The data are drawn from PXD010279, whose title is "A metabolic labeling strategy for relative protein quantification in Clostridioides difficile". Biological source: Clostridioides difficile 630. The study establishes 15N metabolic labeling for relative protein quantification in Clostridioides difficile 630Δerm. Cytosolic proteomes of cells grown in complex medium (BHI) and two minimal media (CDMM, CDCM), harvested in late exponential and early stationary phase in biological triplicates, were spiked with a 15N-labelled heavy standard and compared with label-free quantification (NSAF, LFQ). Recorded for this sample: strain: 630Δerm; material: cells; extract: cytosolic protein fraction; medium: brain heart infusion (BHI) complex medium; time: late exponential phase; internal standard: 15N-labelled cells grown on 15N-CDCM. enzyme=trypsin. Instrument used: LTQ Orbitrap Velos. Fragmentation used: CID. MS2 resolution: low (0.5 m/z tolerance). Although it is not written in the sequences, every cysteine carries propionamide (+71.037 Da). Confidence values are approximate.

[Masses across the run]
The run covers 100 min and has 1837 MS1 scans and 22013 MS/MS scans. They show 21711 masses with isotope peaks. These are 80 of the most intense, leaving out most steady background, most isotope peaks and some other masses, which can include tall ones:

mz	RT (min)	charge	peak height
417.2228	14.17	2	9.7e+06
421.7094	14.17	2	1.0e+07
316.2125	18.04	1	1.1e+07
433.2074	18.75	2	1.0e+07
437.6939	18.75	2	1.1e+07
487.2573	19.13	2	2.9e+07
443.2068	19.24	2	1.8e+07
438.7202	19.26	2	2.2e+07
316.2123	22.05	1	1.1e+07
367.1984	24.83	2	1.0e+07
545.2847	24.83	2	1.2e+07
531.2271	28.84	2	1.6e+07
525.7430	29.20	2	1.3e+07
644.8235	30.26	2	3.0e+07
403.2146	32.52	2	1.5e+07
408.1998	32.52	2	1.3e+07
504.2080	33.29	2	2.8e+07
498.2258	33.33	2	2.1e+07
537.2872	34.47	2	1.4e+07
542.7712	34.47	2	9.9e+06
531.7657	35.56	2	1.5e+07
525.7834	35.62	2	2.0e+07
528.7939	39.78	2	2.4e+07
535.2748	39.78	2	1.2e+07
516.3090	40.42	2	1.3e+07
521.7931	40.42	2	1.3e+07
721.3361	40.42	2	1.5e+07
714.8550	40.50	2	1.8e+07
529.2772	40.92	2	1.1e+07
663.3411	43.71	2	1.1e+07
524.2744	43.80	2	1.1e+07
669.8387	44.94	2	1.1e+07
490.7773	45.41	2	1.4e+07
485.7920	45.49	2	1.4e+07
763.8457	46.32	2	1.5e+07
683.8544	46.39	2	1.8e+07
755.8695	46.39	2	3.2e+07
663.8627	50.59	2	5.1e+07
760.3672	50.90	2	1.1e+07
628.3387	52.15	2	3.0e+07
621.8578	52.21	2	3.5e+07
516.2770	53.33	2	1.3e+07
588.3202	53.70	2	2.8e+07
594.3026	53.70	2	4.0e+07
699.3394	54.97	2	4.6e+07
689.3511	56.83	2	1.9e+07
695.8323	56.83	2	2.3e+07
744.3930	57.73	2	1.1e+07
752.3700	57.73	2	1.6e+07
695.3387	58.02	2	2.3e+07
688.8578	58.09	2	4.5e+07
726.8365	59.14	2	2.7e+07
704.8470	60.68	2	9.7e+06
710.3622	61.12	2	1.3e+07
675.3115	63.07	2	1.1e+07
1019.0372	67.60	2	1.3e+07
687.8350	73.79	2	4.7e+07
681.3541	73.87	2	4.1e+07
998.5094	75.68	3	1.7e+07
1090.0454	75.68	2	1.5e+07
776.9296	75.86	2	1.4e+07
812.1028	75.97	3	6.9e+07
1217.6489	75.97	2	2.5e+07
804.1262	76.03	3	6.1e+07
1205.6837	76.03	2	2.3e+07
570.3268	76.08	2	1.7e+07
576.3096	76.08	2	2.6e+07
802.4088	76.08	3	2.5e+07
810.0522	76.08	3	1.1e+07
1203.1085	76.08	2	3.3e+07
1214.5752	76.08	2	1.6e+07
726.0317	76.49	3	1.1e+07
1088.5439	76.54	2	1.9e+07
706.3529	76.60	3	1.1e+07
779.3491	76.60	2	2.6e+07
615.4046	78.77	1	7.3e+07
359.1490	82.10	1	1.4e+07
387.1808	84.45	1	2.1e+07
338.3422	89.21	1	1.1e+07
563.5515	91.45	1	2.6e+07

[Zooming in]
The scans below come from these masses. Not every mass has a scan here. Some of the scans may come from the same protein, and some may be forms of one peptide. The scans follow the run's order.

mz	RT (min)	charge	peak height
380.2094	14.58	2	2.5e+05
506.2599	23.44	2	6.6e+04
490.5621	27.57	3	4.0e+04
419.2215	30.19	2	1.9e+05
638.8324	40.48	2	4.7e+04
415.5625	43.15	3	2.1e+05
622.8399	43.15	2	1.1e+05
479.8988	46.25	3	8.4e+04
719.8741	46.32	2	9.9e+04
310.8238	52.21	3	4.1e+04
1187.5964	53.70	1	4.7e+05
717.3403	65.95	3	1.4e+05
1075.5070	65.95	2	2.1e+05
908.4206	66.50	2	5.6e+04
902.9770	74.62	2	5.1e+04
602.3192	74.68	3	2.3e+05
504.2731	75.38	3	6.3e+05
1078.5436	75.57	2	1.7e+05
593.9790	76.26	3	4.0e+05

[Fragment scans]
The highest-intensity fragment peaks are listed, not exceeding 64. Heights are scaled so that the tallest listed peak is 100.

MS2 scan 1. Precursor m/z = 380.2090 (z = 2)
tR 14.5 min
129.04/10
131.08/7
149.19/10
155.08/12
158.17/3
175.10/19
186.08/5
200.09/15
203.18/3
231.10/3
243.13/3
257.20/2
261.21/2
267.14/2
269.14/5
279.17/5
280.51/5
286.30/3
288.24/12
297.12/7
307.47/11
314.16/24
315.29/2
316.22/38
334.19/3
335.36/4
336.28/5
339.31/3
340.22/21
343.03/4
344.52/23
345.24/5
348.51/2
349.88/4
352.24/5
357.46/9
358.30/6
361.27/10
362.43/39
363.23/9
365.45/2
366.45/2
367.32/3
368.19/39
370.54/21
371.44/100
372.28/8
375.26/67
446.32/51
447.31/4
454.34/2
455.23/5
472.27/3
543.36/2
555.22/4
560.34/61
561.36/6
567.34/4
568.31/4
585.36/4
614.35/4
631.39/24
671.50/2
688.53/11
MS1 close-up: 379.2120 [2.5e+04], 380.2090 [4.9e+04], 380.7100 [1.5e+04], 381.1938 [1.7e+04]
Top candidate: AGANASIR (high)
Protein: Phosphoribosylformylglycinamidine synthase (purL, Q18CW3)
Peak annotations:
129.04/10 b2+
131.08/7 unassigned
149.19/10 unassigned
155.08/12 unassigned
158.17/3 unassigned
175.10/19 y1+
186.08/5 unassigned
200.09/15 b3+
203.18/3 unassigned
231.10/3 unassigned
243.13/3 unassigned
257.20/2 unassigned
261.21/2 unassigned
267.14/2 unassigned
269.14/5 unassigned
279.17/5 unassigned
280.51/5 unassigned
286.30/3 unassigned
288.24/12 y2+
297.12/7 b4-NH3+
307.47/11 unassigned
314.16/24 b4+
315.29/2 unassigned
316.22/38 y6++
334.19/3 unassigned
335.36/4 unassigned
336.28/5 unassigned
339.31/3 unassigned
340.22/21 unassigned
343.03/4 unassigned
344.52/23 unassigned
345.24/5 unassigned
348.51/2 unassigned
349.88/4 unassigned
352.24/5 unassigned
357.46/9 unassigned
358.30/6 unassigned
361.27/10 unassigned
362.43/39 unassigned
363.23/9 unassigned
365.45/2 unassigned
366.45/2 unassigned
367.32/3 unassigned
368.19/39 b5-NH3+
370.54/21 unassigned
371.44/100 prec-H2O++
372.28/8 unassigned
375.26/67 y3+
446.32/51 y4+
447.31/4 y4+ isotope
454.34/2 unassigned
455.23/5 b6-NH3+
472.27/3 b6+
543.36/2 y5-NH3+
555.22/4 unassigned
560.34/61 y5+
561.36/6 y5+ isotope
567.34/4 b7-H2O+
568.31/4 unassigned
585.36/4 b7+
614.35/4 y6-NH3+
631.39/24 y6+
671.50/2 unassigned
688.53/11 y7+

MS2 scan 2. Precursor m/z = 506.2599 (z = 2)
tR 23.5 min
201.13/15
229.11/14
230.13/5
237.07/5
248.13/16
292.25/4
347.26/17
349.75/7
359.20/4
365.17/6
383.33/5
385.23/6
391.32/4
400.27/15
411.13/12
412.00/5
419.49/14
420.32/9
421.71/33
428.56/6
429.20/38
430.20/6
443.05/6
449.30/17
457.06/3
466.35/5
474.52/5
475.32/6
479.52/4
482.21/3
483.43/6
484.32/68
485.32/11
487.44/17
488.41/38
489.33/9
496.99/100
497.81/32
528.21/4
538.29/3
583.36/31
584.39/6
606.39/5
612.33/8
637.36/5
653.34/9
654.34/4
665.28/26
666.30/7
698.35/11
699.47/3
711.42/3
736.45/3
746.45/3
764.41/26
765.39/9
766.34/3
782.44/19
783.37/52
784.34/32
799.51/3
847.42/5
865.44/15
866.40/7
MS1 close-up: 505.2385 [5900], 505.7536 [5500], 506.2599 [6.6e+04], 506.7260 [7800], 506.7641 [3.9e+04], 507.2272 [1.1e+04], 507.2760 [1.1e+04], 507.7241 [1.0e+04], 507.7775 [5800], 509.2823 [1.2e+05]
Top candidate: (-17.03)-QTTDVHVTK (high)
Protein: Phosphoribosylformylglycinamidine synthase (purL, Q18CW3)
Peak annotations:
201.13/15 unassigned
229.11/14 unassigned
230.13/5 unassigned
237.07/5 unassigned
248.13/16 y2+
292.25/4 y5++
347.26/17 y3+
349.75/7 y6++
359.20/4 unassigned
365.17/6 unassigned
383.33/5 unassigned
385.23/6 unassigned
391.32/4 unassigned
400.27/15 y7++
411.13/12 b4-H2O+
412.00/5 b4-H2O+ isotope
419.49/14 unassigned
420.32/9 unassigned
421.71/33 unassigned
428.56/6 unassigned
429.20/38 b4+
430.20/6 b4+ isotope
443.05/6 unassigned
449.30/17 unassigned
457.06/3 unassigned
466.35/5 y4-H2O+
474.52/5 unassigned
475.32/6 unassigned
479.52/4 unassigned
482.21/3 unassigned
483.43/6 unassigned
484.32/68 y4+
485.32/11 y4+ isotope
487.44/17 unassigned
488.41/38 unassigned
489.33/9 unassigned
496.99/100 prec-H2O++
497.81/32 unassigned
528.21/4 b5+
538.29/3 unassigned
583.36/31 y5+
584.39/6 y5+ isotope
606.39/5 unassigned
612.33/8 unassigned
637.36/5 a6+
653.34/9 unassigned
654.34/4 unassigned
665.28/26 b6+
666.30/7 b6+ isotope
698.35/11 y6+
699.47/3 y6+ isotope
711.42/3 unassigned
736.45/3 unassigned
746.45/3 b7-H2O+
764.41/26 b7+
765.39/9 b7+ isotope
766.34/3 unassigned
782.44/19 y7-NH3+
783.37/52 unassigned
784.34/32 unassigned
799.51/3 y7+
847.42/5 b8-H2O+
865.44/15 b8+
866.40/7 b8+ isotope

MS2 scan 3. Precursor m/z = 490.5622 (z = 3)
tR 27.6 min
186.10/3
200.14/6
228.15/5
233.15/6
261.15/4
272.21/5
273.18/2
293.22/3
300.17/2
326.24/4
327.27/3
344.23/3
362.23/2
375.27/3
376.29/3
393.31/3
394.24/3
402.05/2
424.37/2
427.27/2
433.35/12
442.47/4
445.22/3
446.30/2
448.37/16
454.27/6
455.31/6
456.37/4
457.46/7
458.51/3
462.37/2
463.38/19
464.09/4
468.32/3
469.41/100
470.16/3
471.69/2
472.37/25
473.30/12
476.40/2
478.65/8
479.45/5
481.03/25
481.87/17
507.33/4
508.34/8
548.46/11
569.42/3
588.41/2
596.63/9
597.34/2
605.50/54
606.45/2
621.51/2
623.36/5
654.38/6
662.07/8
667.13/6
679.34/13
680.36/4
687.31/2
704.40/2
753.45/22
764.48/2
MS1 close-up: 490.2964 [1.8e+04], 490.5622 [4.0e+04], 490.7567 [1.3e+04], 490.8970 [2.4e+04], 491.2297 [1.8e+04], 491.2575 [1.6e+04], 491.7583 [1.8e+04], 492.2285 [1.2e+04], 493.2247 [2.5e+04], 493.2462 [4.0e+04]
Top candidate: M(+15.99)LNTENKDSM(+15.99)VR (high)
Protein: Phosphoribosylformylglycinamidine synthase (purL, Q18CW3)
Peak annotations:
186.10/3 unassigned
200.14/6 unassigned
228.15/5 unassigned
233.15/6 a2+
261.15/4 b2+
272.21/5 unassigned
273.18/2 unassigned
293.22/3 unassigned
300.17/2 unassigned
326.24/4 unassigned
327.27/3 unassigned
344.23/3 unassigned
362.23/2 unassigned
375.27/3 b3+
376.29/3 y6++
393.31/3 unassigned
394.24/3 unassigned
402.05/2 unassigned
424.37/2 unassigned
427.27/2 unassigned
433.35/12 y7++
442.47/4 unassigned
445.22/3 unassigned
446.30/2 unassigned
448.37/16 a4+
454.27/6 unassigned
455.31/6 unassigned
456.37/4 unassigned
457.46/7 unassigned
458.51/3 unassigned
462.37/2 unassigned
463.38/19 unassigned
464.09/4 unassigned
468.32/3 unassigned
469.41/100 unassigned
470.16/3 unassigned
471.69/2 unassigned
472.37/25 unassigned
473.30/12 unassigned
476.40/2 unassigned
478.65/8 unassigned
479.45/5 unassigned
481.03/25 unassigned
481.87/17 unassigned
507.33/4 unassigned
508.34/8 y4+
548.46/11 y9++
569.42/3 unassigned
588.41/2 unassigned
596.63/9 unassigned
597.34/2 unassigned
605.50/54 y10++
606.45/2 unassigned
621.51/2 unassigned
623.36/5 y5+
654.38/6 unassigned
662.07/8 unassigned
667.13/6 unassigned
679.34/13 unassigned
680.36/4 unassigned
687.31/2 unassigned
704.40/2 unassigned
753.45/22 unassigned
764.48/2 unassigned

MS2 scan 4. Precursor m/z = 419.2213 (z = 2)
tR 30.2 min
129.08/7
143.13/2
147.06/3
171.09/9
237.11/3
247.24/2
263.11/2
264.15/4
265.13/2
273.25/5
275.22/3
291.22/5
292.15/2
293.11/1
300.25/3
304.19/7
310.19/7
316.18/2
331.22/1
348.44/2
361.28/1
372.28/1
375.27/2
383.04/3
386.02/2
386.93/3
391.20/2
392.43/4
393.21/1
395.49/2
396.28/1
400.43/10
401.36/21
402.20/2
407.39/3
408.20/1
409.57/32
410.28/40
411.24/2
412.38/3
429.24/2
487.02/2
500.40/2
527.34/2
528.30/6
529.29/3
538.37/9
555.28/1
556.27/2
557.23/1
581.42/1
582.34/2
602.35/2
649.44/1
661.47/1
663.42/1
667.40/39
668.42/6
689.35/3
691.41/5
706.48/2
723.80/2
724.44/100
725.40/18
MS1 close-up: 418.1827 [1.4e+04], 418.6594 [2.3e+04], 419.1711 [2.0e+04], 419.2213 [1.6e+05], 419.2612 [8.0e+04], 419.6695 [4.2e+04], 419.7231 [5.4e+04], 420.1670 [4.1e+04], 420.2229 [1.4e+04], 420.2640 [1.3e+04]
Top candidate: IGEEVYK (high)
Protein: Phosphoribosylformylglycinamidine synthase (purL, Q18CW3)
Peak annotations:
129.08/7 y1-H2O+
143.13/2 unassigned
147.06/3 unassigned
171.09/9 b2+
237.11/3 unassigned
247.24/2 unassigned
263.11/2 unassigned
264.15/4 unassigned
265.13/2 unassigned
273.25/5 unassigned
275.22/3 unassigned
291.22/5 unassigned
292.15/2 unassigned
293.11/1 unassigned
300.25/3 b3+
304.19/7 unassigned
310.19/7 y2+
316.18/2 unassigned
331.22/1 unassigned
348.44/2 unassigned
361.28/1 unassigned
372.28/1 unassigned
375.27/2 unassigned
383.04/3 unassigned
386.02/2 unassigned
386.93/3 unassigned
391.20/2 unassigned
392.43/4 unassigned
393.21/1 unassigned
395.49/2 unassigned
396.28/1 unassigned
400.43/10 unassigned
401.36/21 a4+
402.20/2 unassigned
407.39/3 unassigned
408.20/1 unassigned
409.57/32 unassigned
410.28/40 prec-H2O++
411.24/2 unassigned
412.38/3 unassigned
429.24/2 b4+
487.02/2 unassigned
500.40/2 unassigned
527.34/2 unassigned
528.30/6 b5+
529.29/3 b5+ isotope
538.37/9 y4+
555.28/1 unassigned
556.27/2 unassigned
557.23/1 unassigned
581.42/1 unassigned
582.34/2 unassigned
602.35/2 unassigned
649.44/1 unassigned
661.47/1 unassigned
663.42/1 unassigned
667.40/39 y5+
668.42/6 y5+ isotope
689.35/3 unassigned
691.41/5 b6+
706.48/2 unassigned
723.80/2 unassigned
724.44/100 y6+
725.40/18 y6+ isotope

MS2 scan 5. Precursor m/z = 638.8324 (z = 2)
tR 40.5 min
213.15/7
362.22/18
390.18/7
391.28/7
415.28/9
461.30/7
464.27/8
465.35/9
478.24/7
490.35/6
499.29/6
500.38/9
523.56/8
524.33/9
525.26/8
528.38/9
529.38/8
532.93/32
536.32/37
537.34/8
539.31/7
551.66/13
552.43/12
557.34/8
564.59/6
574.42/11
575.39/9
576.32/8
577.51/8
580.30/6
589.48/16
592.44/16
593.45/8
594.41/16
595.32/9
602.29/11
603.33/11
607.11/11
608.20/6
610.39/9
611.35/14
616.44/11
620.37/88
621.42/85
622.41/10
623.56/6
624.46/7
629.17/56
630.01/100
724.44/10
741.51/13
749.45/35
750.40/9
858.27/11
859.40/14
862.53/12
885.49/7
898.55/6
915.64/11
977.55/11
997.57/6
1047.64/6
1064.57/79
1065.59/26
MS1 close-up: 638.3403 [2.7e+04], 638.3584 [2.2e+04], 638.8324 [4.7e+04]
Top candidate: VLSDLNVCSQK (high)
Protein: Phosphoribosylformylglycinamidine synthase (purL, Q18CW3)
Peak annotations:
213.15/7 b2+
362.22/18 y3+
390.18/7 unassigned
391.28/7 unassigned
415.28/9 b4+
461.30/7 unassigned
464.27/8 unassigned
465.35/9 unassigned
478.24/7 unassigned
490.35/6 unassigned
499.29/6 unassigned
500.38/9 a5+
523.56/8 unassigned
524.33/9 unassigned
525.26/8 unassigned
528.38/9 b5+
529.38/8 unassigned
532.93/32 y9++
536.32/37 y4+
537.34/8 y4+ isotope
539.31/7 unassigned
551.66/13 unassigned
552.43/12 unassigned
557.34/8 unassigned
564.59/6 unassigned
574.42/11 unassigned
575.39/9 unassigned
576.32/8 unassigned
577.51/8 unassigned
580.30/6 unassigned
589.48/16 y10++
592.44/16 unassigned
593.45/8 unassigned
594.41/16 unassigned
595.32/9 unassigned
602.29/11 unassigned
603.33/11 unassigned
607.11/11 unassigned
608.20/6 unassigned
610.39/9 unassigned
611.35/14 unassigned
616.44/11 unassigned
620.37/88 unassigned
621.42/85 unassigned
622.41/10 unassigned
623.56/6 unassigned
624.46/7 b6-H2O+
629.17/56 unassigned
630.01/100 prec-H2O++
724.44/10 b7-NH3+
741.51/13 b7+
749.45/35 y6+
750.40/9 y6+ isotope
858.27/11 unassigned
859.40/14 unassigned
862.53/12 y7+
885.49/7 unassigned
898.55/6 b8-NH3+
915.64/11 b8+
977.55/11 y8+
997.57/6 unassigned
1047.64/6 y9-NH3+
1064.57/79 y9+
1065.59/26 y9+ isotope

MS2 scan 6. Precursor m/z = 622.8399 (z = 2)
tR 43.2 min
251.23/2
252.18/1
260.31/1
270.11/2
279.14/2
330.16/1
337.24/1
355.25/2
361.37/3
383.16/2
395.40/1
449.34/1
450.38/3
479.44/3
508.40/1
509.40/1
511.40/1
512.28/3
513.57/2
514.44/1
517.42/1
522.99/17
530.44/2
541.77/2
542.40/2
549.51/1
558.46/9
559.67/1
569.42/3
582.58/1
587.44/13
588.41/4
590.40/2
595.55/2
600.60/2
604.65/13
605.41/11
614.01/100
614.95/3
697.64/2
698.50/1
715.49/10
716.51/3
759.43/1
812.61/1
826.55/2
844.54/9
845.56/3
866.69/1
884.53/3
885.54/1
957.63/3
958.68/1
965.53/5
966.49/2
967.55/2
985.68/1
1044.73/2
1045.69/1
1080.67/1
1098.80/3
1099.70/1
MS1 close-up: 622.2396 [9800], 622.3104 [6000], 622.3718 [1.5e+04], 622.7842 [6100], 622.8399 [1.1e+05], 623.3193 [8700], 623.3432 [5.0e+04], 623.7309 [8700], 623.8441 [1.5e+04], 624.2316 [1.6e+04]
Top candidate: EASLEKPETLK (high)
Protein: Phosphoribosylformylglycinamidine synthase (purL, Q18CW3)
Peak annotations:
251.23/2 unassigned
252.18/1 unassigned
260.31/1 unassigned
270.11/2 unassigned
279.14/2 unassigned
330.16/1 unassigned
337.24/1 unassigned
355.25/2 unassigned
361.37/3 y3+
383.16/2 b4-H2O+
395.40/1 unassigned
449.34/1 unassigned
450.38/3 unassigned
479.44/3 y8++
508.40/1 unassigned
509.40/1 unassigned
511.40/1 unassigned
512.28/3 b5-H2O+
513.57/2 unassigned
514.44/1 unassigned
517.42/1 unassigned
522.99/17 y9++
530.44/2 unassigned
541.77/2 unassigned
542.40/2 unassigned
549.51/1 unassigned
558.46/9 y10++
559.67/1 unassigned
569.42/3 y5-H2O+
582.58/1 unassigned
587.44/13 y5+
588.41/4 y5+ isotope
590.40/2 unassigned
595.55/2 unassigned
600.60/2 unassigned
604.65/13 unassigned
605.41/11 unassigned
614.01/100 prec-H2O++
614.95/3 unassigned
697.64/2 unassigned
698.50/1 unassigned
715.49/10 y6+
716.51/3 y6+ isotope
759.43/1 unassigned
812.61/1 unassigned
826.55/2 y7-H2O+
844.54/9 y7+
845.56/3 y7+ isotope
866.69/1 unassigned
884.53/3 b8+
885.54/1 b8+ isotope
957.63/3 y8+
958.68/1 y8+ isotope
965.53/5 unassigned
966.49/2 unassigned
967.55/2 unassigned
985.68/1 unassigned
1044.73/2 y9+
1045.69/1 y9+ isotope
1080.67/1 unassigned
1098.80/3 unassigned
1099.70/1 unassigned

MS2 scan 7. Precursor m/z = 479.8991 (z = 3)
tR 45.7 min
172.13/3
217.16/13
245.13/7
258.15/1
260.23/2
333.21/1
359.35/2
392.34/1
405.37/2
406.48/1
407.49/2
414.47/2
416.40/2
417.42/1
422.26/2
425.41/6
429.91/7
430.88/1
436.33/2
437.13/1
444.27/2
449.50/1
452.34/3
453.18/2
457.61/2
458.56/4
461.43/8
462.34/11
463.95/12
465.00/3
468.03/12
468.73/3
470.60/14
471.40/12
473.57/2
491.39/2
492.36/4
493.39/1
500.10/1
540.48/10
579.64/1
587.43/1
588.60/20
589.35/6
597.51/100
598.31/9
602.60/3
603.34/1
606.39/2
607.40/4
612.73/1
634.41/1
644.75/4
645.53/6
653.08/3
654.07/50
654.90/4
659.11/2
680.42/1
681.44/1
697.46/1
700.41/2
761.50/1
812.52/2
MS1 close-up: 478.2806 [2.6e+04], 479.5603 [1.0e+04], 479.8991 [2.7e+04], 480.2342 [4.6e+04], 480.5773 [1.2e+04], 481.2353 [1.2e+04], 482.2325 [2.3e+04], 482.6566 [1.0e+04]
Top candidate: MLNTENKDSMVR (high)
Protein: Phosphoribosylformylglycinamidine synthase (purL, Q18CW3)
Peak annotations:
172.13/3 unassigned
217.16/13 a2+
245.13/7 b2+
258.15/1 unassigned
260.23/2 unassigned
333.21/1 unassigned
359.35/2 unassigned
392.34/1 unassigned
405.37/2 unassigned
406.48/1 unassigned
407.49/2 unassigned
414.47/2 unassigned
416.40/2 unassigned
417.42/1 unassigned
422.26/2 unassigned
425.41/6 y7++
429.91/7 unassigned
430.88/1 unassigned
436.33/2 unassigned
437.13/1 unassigned
444.27/2 unassigned
449.50/1 unassigned
452.34/3 unassigned
453.18/2 unassigned
457.61/2 unassigned
458.56/4 unassigned
461.43/8 unassigned
462.34/11 unassigned
463.95/12 unassigned
465.00/3 unassigned
468.03/12 unassigned
468.73/3 unassigned
470.60/14 unassigned
471.40/12 unassigned
473.57/2 unassigned
491.39/2 unassigned
492.36/4 y4+
493.39/1 y4+ isotope
500.10/1 unassigned
540.48/10 y9++
579.64/1 unassigned
587.43/1 unassigned
588.60/20 y10-H2O++
589.35/6 unassigned
597.51/100 y10++
598.31/9 unassigned
602.60/3 unassigned
603.34/1 unassigned
606.39/2 unassigned
607.40/4 y5+
612.73/1 unassigned
634.41/1 unassigned
644.75/4 unassigned
645.53/6 unassigned
653.08/3 unassigned
654.07/50 y11++
654.90/4 unassigned
659.11/2 unassigned
680.42/1 unassigned
681.44/1 unassigned
697.46/1 unassigned
700.41/2 unassigned
761.50/1 unassigned
812.52/2 unassigned

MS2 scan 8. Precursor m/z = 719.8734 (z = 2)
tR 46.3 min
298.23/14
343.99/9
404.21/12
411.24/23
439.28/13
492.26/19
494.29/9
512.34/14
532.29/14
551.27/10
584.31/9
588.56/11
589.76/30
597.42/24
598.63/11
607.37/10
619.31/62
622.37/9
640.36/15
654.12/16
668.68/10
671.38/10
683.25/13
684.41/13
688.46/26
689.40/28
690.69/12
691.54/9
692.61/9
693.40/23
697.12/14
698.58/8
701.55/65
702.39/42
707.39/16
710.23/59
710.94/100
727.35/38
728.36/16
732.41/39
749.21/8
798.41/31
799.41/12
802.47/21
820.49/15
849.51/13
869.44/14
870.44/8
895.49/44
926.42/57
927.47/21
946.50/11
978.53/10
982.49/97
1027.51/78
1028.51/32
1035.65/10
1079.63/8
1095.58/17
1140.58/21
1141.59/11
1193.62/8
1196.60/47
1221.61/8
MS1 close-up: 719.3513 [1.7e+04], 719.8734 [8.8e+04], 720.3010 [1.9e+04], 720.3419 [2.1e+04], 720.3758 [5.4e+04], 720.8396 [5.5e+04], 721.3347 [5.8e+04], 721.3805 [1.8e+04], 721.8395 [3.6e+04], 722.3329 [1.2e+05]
Top candidate: IETISYISQGEAK (high)
Protein: Phosphoribosylformylglycinamidine synthase (purL, Q18CW3)
Peak annotations:
298.23/14 unassigned
343.99/9 unassigned
404.21/12 y4+
411.24/23 unassigned
439.28/13 b4-H2O+
492.26/19 unassigned
494.29/9 unassigned
512.34/14 unassigned
532.29/14 y5+
551.27/10 unassigned
584.31/9 unassigned
588.56/11 unassigned
589.76/30 unassigned
597.42/24 unassigned
598.63/11 unassigned
607.37/10 unassigned
619.31/62 y6+
622.37/9 unassigned
640.36/15 unassigned
654.12/16 unassigned
668.68/10 unassigned
671.38/10 unassigned
683.25/13 unassigned
684.41/13 unassigned
688.46/26 unassigned
689.40/28 b6-H2O+
690.69/12 unassigned
691.54/9 unassigned
692.61/9 unassigned
693.40/23 unassigned
697.12/14 unassigned
698.58/8 unassigned
701.55/65 unassigned
702.39/42 unassigned
707.39/16 b6+
710.23/59 unassigned
710.94/100 prec-H2O++
727.35/38 unassigned
728.36/16 unassigned
732.41/39 y7+
749.21/8 unassigned
798.41/31 unassigned
799.41/12 unassigned
802.47/21 b7-H2O+
820.49/15 b7+
849.51/13 unassigned
869.44/14 unassigned
870.44/8 unassigned
895.49/44 y8+
926.42/57 unassigned
927.47/21 unassigned
946.50/11 unassigned
978.53/10 unassigned
982.49/97 y9+
1027.51/78 unassigned
1028.51/32 unassigned
1035.65/10 b9+
1079.63/8 unassigned
1095.58/17 y10+
1140.58/21 unassigned
1141.59/11 unassigned
1193.62/8 a11+
1196.60/47 y11+
1221.61/8 b11+

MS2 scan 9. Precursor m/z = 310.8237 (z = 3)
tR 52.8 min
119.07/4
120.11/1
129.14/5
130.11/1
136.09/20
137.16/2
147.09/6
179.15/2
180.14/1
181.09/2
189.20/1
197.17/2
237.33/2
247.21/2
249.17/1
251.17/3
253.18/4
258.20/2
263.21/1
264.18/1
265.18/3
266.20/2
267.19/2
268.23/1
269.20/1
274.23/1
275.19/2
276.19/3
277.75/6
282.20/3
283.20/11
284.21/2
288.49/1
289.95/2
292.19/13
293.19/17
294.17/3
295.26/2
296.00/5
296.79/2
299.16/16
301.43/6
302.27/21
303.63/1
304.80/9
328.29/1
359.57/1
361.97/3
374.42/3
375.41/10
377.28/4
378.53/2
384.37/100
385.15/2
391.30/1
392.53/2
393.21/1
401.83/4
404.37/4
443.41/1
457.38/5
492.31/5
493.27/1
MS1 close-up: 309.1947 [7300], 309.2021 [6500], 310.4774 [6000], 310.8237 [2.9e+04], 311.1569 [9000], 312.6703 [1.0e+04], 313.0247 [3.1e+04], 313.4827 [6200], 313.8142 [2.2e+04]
Top candidate: YFKDTEK (fairly high)
Protein: Phosphoribosylformylglycinamidine synthase (purL, Q18CW3)
Peak annotations:
119.07/4 unassigned
120.11/1 unassigned
129.14/5 unassigned
130.11/1 unassigned
136.09/20 imm Y
137.16/2 unassigned
147.09/6 y1+
179.15/2 unassigned
180.14/1 unassigned
181.09/2 unassigned
189.20/1 unassigned
197.17/2 unassigned
237.33/2 unassigned
247.21/2 unassigned
249.17/1 unassigned
251.17/3 unassigned
253.18/4 unassigned
258.20/2 y2-H2O+
263.21/1 unassigned
264.18/1 unassigned
265.18/3 unassigned
266.20/2 unassigned
267.19/2 unassigned
268.23/1 unassigned
269.20/1 unassigned
274.23/1 unassigned
275.19/2 unassigned
276.19/3 y2+
277.75/6 unassigned
282.20/3 unassigned
283.20/11 a2+
284.21/2 unassigned
288.49/1 unassigned
289.95/2 unassigned
292.19/13 unassigned
293.19/17 b2-H2O+
294.17/3 unassigned
295.26/2 unassigned
296.00/5 unassigned
296.79/2 unassigned
299.16/16 unassigned
301.43/6 unassigned
302.27/21 unassigned
303.63/1 unassigned
304.80/9 unassigned
328.29/1 unassigned
359.57/1 unassigned
361.97/3 unassigned
374.42/3 unassigned
375.41/10 y6-H2O++
377.28/4 y3+
378.53/2 unassigned
384.37/100 y6++
385.15/2 unassigned
391.30/1 unassigned
392.53/2 unassigned
393.21/1 unassigned
401.83/4 unassigned
404.37/4 unassigned
443.41/1 unassigned
457.38/5 unassigned
492.31/5 y4+
493.27/1 y4+ isotope

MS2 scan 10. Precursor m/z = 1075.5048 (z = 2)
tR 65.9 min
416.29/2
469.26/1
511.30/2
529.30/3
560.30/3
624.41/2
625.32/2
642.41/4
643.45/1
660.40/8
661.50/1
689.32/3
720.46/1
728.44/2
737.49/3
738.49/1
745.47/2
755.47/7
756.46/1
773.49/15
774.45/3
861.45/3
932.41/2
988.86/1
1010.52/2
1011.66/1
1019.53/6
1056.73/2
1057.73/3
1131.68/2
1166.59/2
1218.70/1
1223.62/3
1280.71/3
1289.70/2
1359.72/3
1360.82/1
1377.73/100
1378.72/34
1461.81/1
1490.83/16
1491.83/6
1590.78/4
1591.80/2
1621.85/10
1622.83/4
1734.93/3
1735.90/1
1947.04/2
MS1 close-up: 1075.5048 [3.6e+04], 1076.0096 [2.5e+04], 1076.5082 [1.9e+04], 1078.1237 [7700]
Top candidate: SSQIIMLPGGFSAGDEPDGSGK (high)
Protein: Phosphoribosylformylglycinamidine synthase (purL, Q18CW3)
Peak annotations:
416.29/2 b4+
469.26/1 unassigned
511.30/2 unassigned
529.30/3 b5+
560.30/3 y6+
624.41/2 unassigned
625.32/2 unassigned
642.41/4 b6-H2O+
643.45/1 unassigned
660.40/8 b6+
661.50/1 b6+ isotope
689.32/3 y7+
720.46/1 unassigned
728.44/2 unassigned
737.49/3 unassigned
738.49/1 unassigned
745.47/2 unassigned
755.47/7 b7-H2O+
756.46/1 unassigned
773.49/15 b7+
774.45/3 b7+ isotope
861.45/3 y9+
932.41/2 y10+
988.86/1 unassigned
1010.52/2 unassigned
1011.66/1 unassigned
1019.53/6 y11+
1056.73/2 unassigned
1057.73/3 unassigned
1131.68/2 b11+
1166.59/2 unassigned
1218.70/1 b12+
1223.62/3 y13+
1280.71/3 y14+
1289.70/2 b13+
1359.72/3 y15-H2O+
1360.82/1 y15-H2O+ isotope
1377.73/100 y15+
1378.72/34 y15+ isotope
1461.81/1 b15+
1490.83/16 y16+
1491.83/6 y16+ isotope
1590.78/4 b16+
1591.80/2 b16+ isotope
1621.85/10 y17+
1622.83/4 y17+ isotope
1734.93/3 y18+
1735.90/1 y18+ isotope
1947.04/2 b20+

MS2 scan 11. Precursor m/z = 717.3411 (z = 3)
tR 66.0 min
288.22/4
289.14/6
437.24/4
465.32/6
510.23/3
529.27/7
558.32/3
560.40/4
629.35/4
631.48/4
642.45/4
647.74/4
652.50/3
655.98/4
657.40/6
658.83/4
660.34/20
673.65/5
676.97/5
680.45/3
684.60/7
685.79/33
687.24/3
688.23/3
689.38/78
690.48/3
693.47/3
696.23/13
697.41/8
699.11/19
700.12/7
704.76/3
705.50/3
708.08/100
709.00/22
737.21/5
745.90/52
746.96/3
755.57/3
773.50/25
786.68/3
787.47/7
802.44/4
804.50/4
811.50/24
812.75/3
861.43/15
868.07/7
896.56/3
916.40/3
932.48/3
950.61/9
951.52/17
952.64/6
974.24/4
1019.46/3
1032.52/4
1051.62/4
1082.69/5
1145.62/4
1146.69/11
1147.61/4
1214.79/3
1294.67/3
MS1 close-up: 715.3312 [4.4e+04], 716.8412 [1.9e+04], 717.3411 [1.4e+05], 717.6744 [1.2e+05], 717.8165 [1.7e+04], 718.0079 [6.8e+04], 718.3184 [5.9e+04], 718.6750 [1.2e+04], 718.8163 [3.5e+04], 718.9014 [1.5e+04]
Same neutral mass as scan 10, in a different charge state and at about the same time. The peaks in common include scan 10's b5+, b6+, b7+, y6+, y7+, y9+, y10+ and y11+.
Top candidate: SSQIIMLPGGFSAGDEPDGSGK (fairly high)
Protein: Phosphoribosylformylglycinamidine synthase (purL, Q18CW3)
Peak annotations:
288.22/4 unassigned
289.14/6 unassigned
437.24/4 unassigned
465.32/6 unassigned
510.23/3 y11++
529.27/7 b5+
558.32/3 unassigned
560.40/4 y6+
629.35/4 unassigned
631.48/4 unassigned
642.45/4 b6-H2O+
647.74/4 unassigned
652.50/3 unassigned
655.98/4 unassigned
657.40/6 unassigned
658.83/4 unassigned
660.34/20 b6+
673.65/5 unassigned
676.97/5 unassigned
680.45/3 unassigned
684.60/7 unassigned
685.79/33 unassigned
687.24/3 unassigned
688.23/3 unassigned
689.38/78 y7+
690.48/3 y7+ isotope
693.47/3 unassigned
696.23/13 unassigned
697.41/8 unassigned
699.11/19 unassigned
700.12/7 unassigned
704.76/3 unassigned
705.50/3 unassigned
708.08/100 unassigned
709.00/22 unassigned
737.21/5 unassigned
745.90/52 y16++
746.96/3 unassigned
755.57/3 unassigned
773.50/25 b7+
786.68/3 unassigned
787.47/7 unassigned
802.44/4 unassigned
804.50/4 y8+
811.50/24 y17++
812.75/3 unassigned
861.43/15 y9+
868.07/7 y18++
896.56/3 unassigned
916.40/3 unassigned
932.48/3 y10+
950.61/9 unassigned
951.52/17 unassigned
952.64/6 unassigned
974.24/4 unassigned
1019.46/3 y11+
1032.52/4 unassigned
1051.62/4 unassigned
1082.69/5 unassigned
1145.62/4 unassigned
1146.69/11 unassigned
1147.61/4 unassigned
1214.79/3 unassigned
1294.67/3 unassigned

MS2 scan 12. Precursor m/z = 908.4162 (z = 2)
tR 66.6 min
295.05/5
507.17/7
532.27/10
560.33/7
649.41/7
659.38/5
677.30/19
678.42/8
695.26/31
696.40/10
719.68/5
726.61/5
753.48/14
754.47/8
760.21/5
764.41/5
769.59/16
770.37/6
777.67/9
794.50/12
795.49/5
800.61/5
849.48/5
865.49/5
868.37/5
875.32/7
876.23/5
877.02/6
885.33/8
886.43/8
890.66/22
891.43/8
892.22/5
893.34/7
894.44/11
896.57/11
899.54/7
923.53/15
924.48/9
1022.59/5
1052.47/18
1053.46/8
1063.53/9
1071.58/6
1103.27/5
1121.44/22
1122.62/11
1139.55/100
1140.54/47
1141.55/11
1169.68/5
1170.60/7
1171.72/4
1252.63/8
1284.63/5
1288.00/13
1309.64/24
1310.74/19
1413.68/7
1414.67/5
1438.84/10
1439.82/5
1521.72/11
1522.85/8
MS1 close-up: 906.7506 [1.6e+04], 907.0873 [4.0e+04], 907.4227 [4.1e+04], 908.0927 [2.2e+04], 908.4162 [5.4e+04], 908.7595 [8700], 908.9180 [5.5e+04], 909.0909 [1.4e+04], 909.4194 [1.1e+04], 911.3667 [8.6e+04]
Top candidate: YDVEGISEEVYENAAK (high)
Protein: Phosphoribosylformylglycinamidine synthase (purL, Q18CW3)
Peak annotations:
295.05/5 unassigned
507.17/7 b4+
532.27/10 y5+
560.33/7 unassigned
649.41/7 a6+
659.38/5 b6-H2O+
677.30/19 b6+
678.42/8 b6+ isotope
695.26/31 y6+
696.40/10 y6+ isotope
719.68/5 unassigned
726.61/5 unassigned
753.48/14 unassigned
754.47/8 unassigned
760.21/5 unassigned
764.41/5 b7+
769.59/16 y14++
770.37/6 unassigned
777.67/9 unassigned
794.50/12 y7+
795.49/5 y7+ isotope
800.61/5 unassigned
849.48/5 unassigned
865.49/5 a8+
868.37/5 unassigned
875.32/7 b8-H2O+
876.23/5 unassigned
877.02/6 unassigned
885.33/8 unassigned
886.43/8 unassigned
890.66/22 unassigned
891.43/8 unassigned
892.22/5 unassigned
893.34/7 b8+
894.44/11 unassigned
896.57/11 unassigned
899.54/7 prec-H2O++
923.53/15 y8+
924.48/9 y8+ isotope
1022.59/5 unassigned
1052.47/18 y9+
1053.46/8 y9+ isotope
1063.53/9 unassigned
1071.58/6 unassigned
1103.27/5 unassigned
1121.44/22 b10+
1122.62/11 b10+ isotope
1139.55/100 y10+
1140.54/47 y10+ isotope
1141.55/11 unassigned
1169.68/5 unassigned
1170.60/7 unassigned
1171.72/4 unassigned
1252.63/8 y11+
1284.63/5 b11+
1288.00/13 unassigned
1309.64/24 y12+
1310.74/19 y12+ isotope
1413.68/7 b12+
1414.67/5 b12+ isotope
1438.84/10 y13+
1439.82/5 y13+ isotope
1521.72/11 unassigned
1522.85/8 unassigned

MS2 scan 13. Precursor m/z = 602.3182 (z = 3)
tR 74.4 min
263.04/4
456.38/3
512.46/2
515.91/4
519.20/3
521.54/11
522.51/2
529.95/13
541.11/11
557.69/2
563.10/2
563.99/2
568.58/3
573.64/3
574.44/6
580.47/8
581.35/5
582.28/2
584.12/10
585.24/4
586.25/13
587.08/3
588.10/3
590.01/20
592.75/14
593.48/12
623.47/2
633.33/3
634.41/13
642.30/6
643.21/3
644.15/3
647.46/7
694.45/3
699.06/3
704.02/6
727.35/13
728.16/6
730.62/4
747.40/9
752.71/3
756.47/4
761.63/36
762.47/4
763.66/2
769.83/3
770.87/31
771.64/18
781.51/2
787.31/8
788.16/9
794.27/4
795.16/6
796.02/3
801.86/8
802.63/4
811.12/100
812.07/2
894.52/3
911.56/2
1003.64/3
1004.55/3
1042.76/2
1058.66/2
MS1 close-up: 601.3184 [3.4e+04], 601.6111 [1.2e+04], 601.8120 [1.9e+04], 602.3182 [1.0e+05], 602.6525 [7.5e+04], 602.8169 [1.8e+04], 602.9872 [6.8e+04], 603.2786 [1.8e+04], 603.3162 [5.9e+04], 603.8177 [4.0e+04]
Top candidate: AIVDINREFLDTN(+0.98)GVK (fairly high)
Protein: Phosphoribosylformylglycinamidine synthase (purL, Q18CW3)
Peak annotations:
263.04/4 unassigned
456.38/3 b8++
512.46/2 unassigned
515.91/4 unassigned
519.20/3 y5+
521.54/11 unassigned
522.51/2 unassigned
529.95/13 b9++
541.11/11 y14+++
557.69/2 unassigned
563.10/2 unassigned
563.99/2 unassigned
568.58/3 unassigned
573.64/3 unassigned
574.44/6 unassigned
580.47/8 unassigned
581.35/5 unassigned
582.28/2 unassigned
584.12/10 unassigned
585.24/4 unassigned
586.25/13 b10++
587.08/3 unassigned
588.10/3 unassigned
590.01/20 unassigned
592.75/14 unassigned
593.48/12 unassigned
623.47/2 unassigned
633.33/3 unassigned
634.41/13 y6+
642.30/6 unassigned
643.21/3 unassigned
644.15/3 unassigned
647.46/7 y11++
694.45/3 b12++
699.06/3 unassigned
704.02/6 y12++
727.35/13 unassigned
728.16/6 unassigned
730.62/4 unassigned
747.40/9 y7+
752.71/3 unassigned
756.47/4 unassigned
761.63/36 y13++
762.47/4 unassigned
763.66/2 unassigned
769.83/3 unassigned
770.87/31 unassigned
771.64/18 unassigned
781.51/2 unassigned
787.31/8 unassigned
788.16/9 unassigned
794.27/4 unassigned
795.16/6 unassigned
796.02/3 unassigned
801.86/8 unassigned
802.63/4 unassigned
811.12/100 y14++
812.07/2 unassigned
894.52/3 unassigned
911.56/2 b8+
1003.64/3 unassigned
1004.55/3 unassigned
1042.76/2 unassigned
1058.66/2 b9+

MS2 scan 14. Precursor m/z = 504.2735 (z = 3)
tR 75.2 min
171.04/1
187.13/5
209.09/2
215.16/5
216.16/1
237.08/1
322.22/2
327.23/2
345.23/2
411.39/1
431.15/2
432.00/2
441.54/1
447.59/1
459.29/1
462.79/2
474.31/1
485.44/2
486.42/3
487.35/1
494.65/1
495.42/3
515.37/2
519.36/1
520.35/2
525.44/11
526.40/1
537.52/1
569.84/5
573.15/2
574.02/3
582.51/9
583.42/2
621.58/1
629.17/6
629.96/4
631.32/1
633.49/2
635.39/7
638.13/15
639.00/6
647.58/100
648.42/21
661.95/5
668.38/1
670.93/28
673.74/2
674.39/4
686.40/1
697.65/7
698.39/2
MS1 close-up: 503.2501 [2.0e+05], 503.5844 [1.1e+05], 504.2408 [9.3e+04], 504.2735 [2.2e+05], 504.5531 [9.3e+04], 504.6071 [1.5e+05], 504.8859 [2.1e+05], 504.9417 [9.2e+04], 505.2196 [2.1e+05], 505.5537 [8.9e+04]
Top candidate: GLAMTLGDLQHVQK (high)
Protein: Phosphoribosylformylglycinamidine synthase (purL, Q18CW3)
Peak annotations:
171.04/1 unassigned
187.13/5 unassigned
209.09/2 unassigned
215.16/5 unassigned
216.16/1 unassigned
237.08/1 unassigned
322.22/2 unassigned
327.23/2 unassigned
345.23/2 unassigned
411.39/1 unassigned
431.15/2 unassigned
432.00/2 unassigned
441.54/1 unassigned
447.59/1 unassigned
459.29/1 unassigned
462.79/2 unassigned
474.31/1 unassigned
485.44/2 unassigned
486.42/3 unassigned
487.35/1 unassigned
494.65/1 unassigned
495.42/3 unassigned
515.37/2 unassigned
519.36/1 unassigned
520.35/2 unassigned
525.44/11 unassigned
526.40/1 unassigned
537.52/1 unassigned
569.84/5 unassigned
573.15/2 unassigned
574.02/3 unassigned
582.51/9 unassigned
583.42/2 unassigned
621.58/1 unassigned
629.17/6 unassigned
629.96/4 unassigned
631.32/1 unassigned
633.49/2 unassigned
635.39/7 y11++
638.13/15 unassigned
639.00/6 unassigned
647.58/100 unassigned
648.42/21 unassigned
661.95/5 unassigned
668.38/1 unassigned
670.93/28 y12++
673.74/2 unassigned
674.39/4 unassigned
686.40/1 unassigned
697.65/7 unassigned
698.39/2 unassigned

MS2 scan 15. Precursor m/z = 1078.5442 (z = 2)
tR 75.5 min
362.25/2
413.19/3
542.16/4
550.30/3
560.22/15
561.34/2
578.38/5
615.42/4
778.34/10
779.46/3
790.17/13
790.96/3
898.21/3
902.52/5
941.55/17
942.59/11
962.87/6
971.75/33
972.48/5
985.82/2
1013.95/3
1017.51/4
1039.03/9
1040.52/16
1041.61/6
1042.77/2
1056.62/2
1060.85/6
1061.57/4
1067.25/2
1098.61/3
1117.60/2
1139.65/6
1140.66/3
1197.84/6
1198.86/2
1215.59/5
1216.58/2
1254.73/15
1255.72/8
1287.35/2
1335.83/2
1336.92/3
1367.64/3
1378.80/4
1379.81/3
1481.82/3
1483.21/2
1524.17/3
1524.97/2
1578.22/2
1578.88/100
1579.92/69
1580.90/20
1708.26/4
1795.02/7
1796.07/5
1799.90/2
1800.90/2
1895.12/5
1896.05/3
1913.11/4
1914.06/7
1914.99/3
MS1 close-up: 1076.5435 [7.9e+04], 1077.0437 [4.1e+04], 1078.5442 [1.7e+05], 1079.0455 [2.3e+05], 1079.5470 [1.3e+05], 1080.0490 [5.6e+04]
Top candidate: TIFSEPNLDVVYYEEIPK (high)
Protein: Phosphoribosylformylglycinamidine synthase (purL, Q18CW3)
Peak annotations:
362.25/2 b3+
413.19/3 unassigned
542.16/4 unassigned
550.30/3 a5+
560.22/15 b5-H2O+
561.34/2 b5-H2O+ isotope
578.38/5 b5+
615.42/4 y5+
778.34/10 y6+
779.46/3 y6+ isotope
790.17/13 y13++
790.96/3 unassigned
898.21/3 y15++
902.52/5 b8+
941.55/17 y7+
942.59/11 y7+ isotope
962.87/6 unassigned
971.75/33 y16++
972.48/5 unassigned
985.82/2 unassigned
1013.95/3 unassigned
1017.51/4 b9+
1039.03/9 unassigned
1040.52/16 y8+
1041.61/6 y8+ isotope
1042.77/2 unassigned
1056.62/2 unassigned
1060.85/6 unassigned
1061.57/4 unassigned
1067.25/2 unassigned
1098.61/3 b10-H2O+
1117.60/2 unassigned
1139.65/6 y9+
1140.66/3 y9+ isotope
1197.84/6 unassigned
1198.86/2 unassigned
1215.59/5 b11+
1216.58/2 b11+ isotope
1254.73/15 y10+
1255.72/8 y10+ isotope
1287.35/2 unassigned
1335.83/2 unassigned
1336.92/3 unassigned
1367.64/3 y11+
1378.80/4 b12+
1379.81/3 b12+ isotope
1481.82/3 y12+
1483.21/2 unassigned
1524.17/3 unassigned
1524.97/2 unassigned
1578.22/2 unassigned
1578.88/100 y13+
1579.92/69 y13+ isotope
1580.90/20 unassigned
1708.26/4 unassigned
1795.02/7 y15+
1796.07/5 y15+ isotope
1799.90/2 b15+
1800.90/2 b15+ isotope
1895.12/5 b16-H2O+
1896.05/3 unassigned
1913.11/4 b16+
1914.06/7 unassigned
1914.99/3 unassigned

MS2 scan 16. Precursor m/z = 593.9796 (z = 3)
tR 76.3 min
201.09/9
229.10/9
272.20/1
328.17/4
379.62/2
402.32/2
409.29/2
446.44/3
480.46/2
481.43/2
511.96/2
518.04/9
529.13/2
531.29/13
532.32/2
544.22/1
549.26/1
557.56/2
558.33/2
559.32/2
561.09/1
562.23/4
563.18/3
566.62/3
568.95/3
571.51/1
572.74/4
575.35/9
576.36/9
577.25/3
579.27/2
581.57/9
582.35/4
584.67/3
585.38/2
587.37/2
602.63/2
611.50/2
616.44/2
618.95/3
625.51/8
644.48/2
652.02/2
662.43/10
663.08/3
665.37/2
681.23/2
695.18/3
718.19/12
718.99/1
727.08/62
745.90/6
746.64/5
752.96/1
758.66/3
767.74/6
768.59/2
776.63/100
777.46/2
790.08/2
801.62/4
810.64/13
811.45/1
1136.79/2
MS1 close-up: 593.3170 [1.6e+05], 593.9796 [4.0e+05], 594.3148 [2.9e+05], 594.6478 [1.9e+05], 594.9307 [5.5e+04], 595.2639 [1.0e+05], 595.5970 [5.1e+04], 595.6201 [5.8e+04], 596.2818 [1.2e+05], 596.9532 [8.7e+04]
Top candidate: DLVESLHIDNIENLR (high)
Protein: Phosphoribosylformylglycinamidine synthase (purL, Q18CW3)
Peak annotations:
201.09/9 a2+
229.10/9 b2+
272.20/1 unassigned
328.17/4 b3+
379.62/2 unassigned
402.32/2 unassigned
409.29/2 unassigned
446.44/3 unassigned
480.46/2 unassigned
481.43/2 unassigned
511.96/2 unassigned
518.04/9 y13+++
529.13/2 unassigned
531.29/13 y4+
532.32/2 y4+ isotope
544.22/1 unassigned
549.26/1 unassigned
557.56/2 unassigned
558.33/2 unassigned
559.32/2 unassigned
561.09/1 unassigned
562.23/4 y9++
563.18/3 unassigned
566.62/3 unassigned
568.95/3 b10++
571.51/1 unassigned
572.74/4 unassigned
575.35/9 unassigned
576.36/9 unassigned
577.25/3 unassigned
579.27/2 unassigned
581.57/9 unassigned
582.35/4 unassigned
584.67/3 unassigned
585.38/2 unassigned
587.37/2 unassigned
602.63/2 unassigned
611.50/2 unassigned
616.44/2 b11-H2O++
618.95/3 y10++
625.51/8 b11++
644.48/2 unassigned
652.02/2 unassigned
662.43/10 y11++
663.08/3 unassigned
665.37/2 unassigned
681.23/2 unassigned
695.18/3 unassigned
718.19/12 y12-H2O++ or y12-NH3++
718.99/1 unassigned
727.08/62 y12++
745.90/6 unassigned
746.64/5 unassigned
752.96/1 unassigned
758.66/3 unassigned
767.74/6 unassigned
768.59/2 unassigned
776.63/100 y13++
777.46/2 unassigned
790.08/2 unassigned
801.62/4 unassigned
810.64/13 unassigned
811.45/1 unassigned
1136.79/2 unassigned

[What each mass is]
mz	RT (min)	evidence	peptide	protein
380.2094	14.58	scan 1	AGANASIR	purL
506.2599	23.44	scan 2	(-17.03)-QTTDVHVTK	purL
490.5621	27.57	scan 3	M(+15.99)LNTENKDSM(+15.99)VR	purL
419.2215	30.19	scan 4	IGEEVYK	purL
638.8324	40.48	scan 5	VLSDLNVCSQK	purL
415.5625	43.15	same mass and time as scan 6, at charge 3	EASLEKPETLK	purL
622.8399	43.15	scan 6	EASLEKPETLK	purL
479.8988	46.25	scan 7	MLNTENKDSMVR	purL
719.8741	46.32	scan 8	IETISYISQGEAK	purL
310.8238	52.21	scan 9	YFKDTEK	purL
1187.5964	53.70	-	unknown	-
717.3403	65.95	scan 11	SSQIIMLPGGFSAGDEPDGSGK	purL
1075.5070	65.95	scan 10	SSQIIMLPGGFSAGDEPDGSGK	purL
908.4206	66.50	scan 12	YDVEGISEEVYENAAK	purL
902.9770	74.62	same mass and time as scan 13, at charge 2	AIVDINREFLDTN(+0.98)GVK	purL
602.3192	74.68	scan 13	AIVDINREFLDTN(+0.98)GVK	purL
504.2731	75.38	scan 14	GLAMTLGDLQHVQK	purL
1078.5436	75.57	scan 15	TIFSEPNLDVVYYEEIPK	purL
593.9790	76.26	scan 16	DLVESLHIDNIENLR	purL

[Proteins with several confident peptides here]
- Scans 1, 2, 3, 4, 5, 6, 7, 8, 9, 10, 11, 12, 13, 14, 15 and 16: 14 peptides of Phosphoribosylformylglycinamidine synthase (purL, Q18CW3). These scans cover residues 1-12, 32-46, 51-84, 154-164, 195-215, 604-628, 657-667, 984-996, 1028-1035, 1058-1079 and 1243-1249 of its 1268 residues.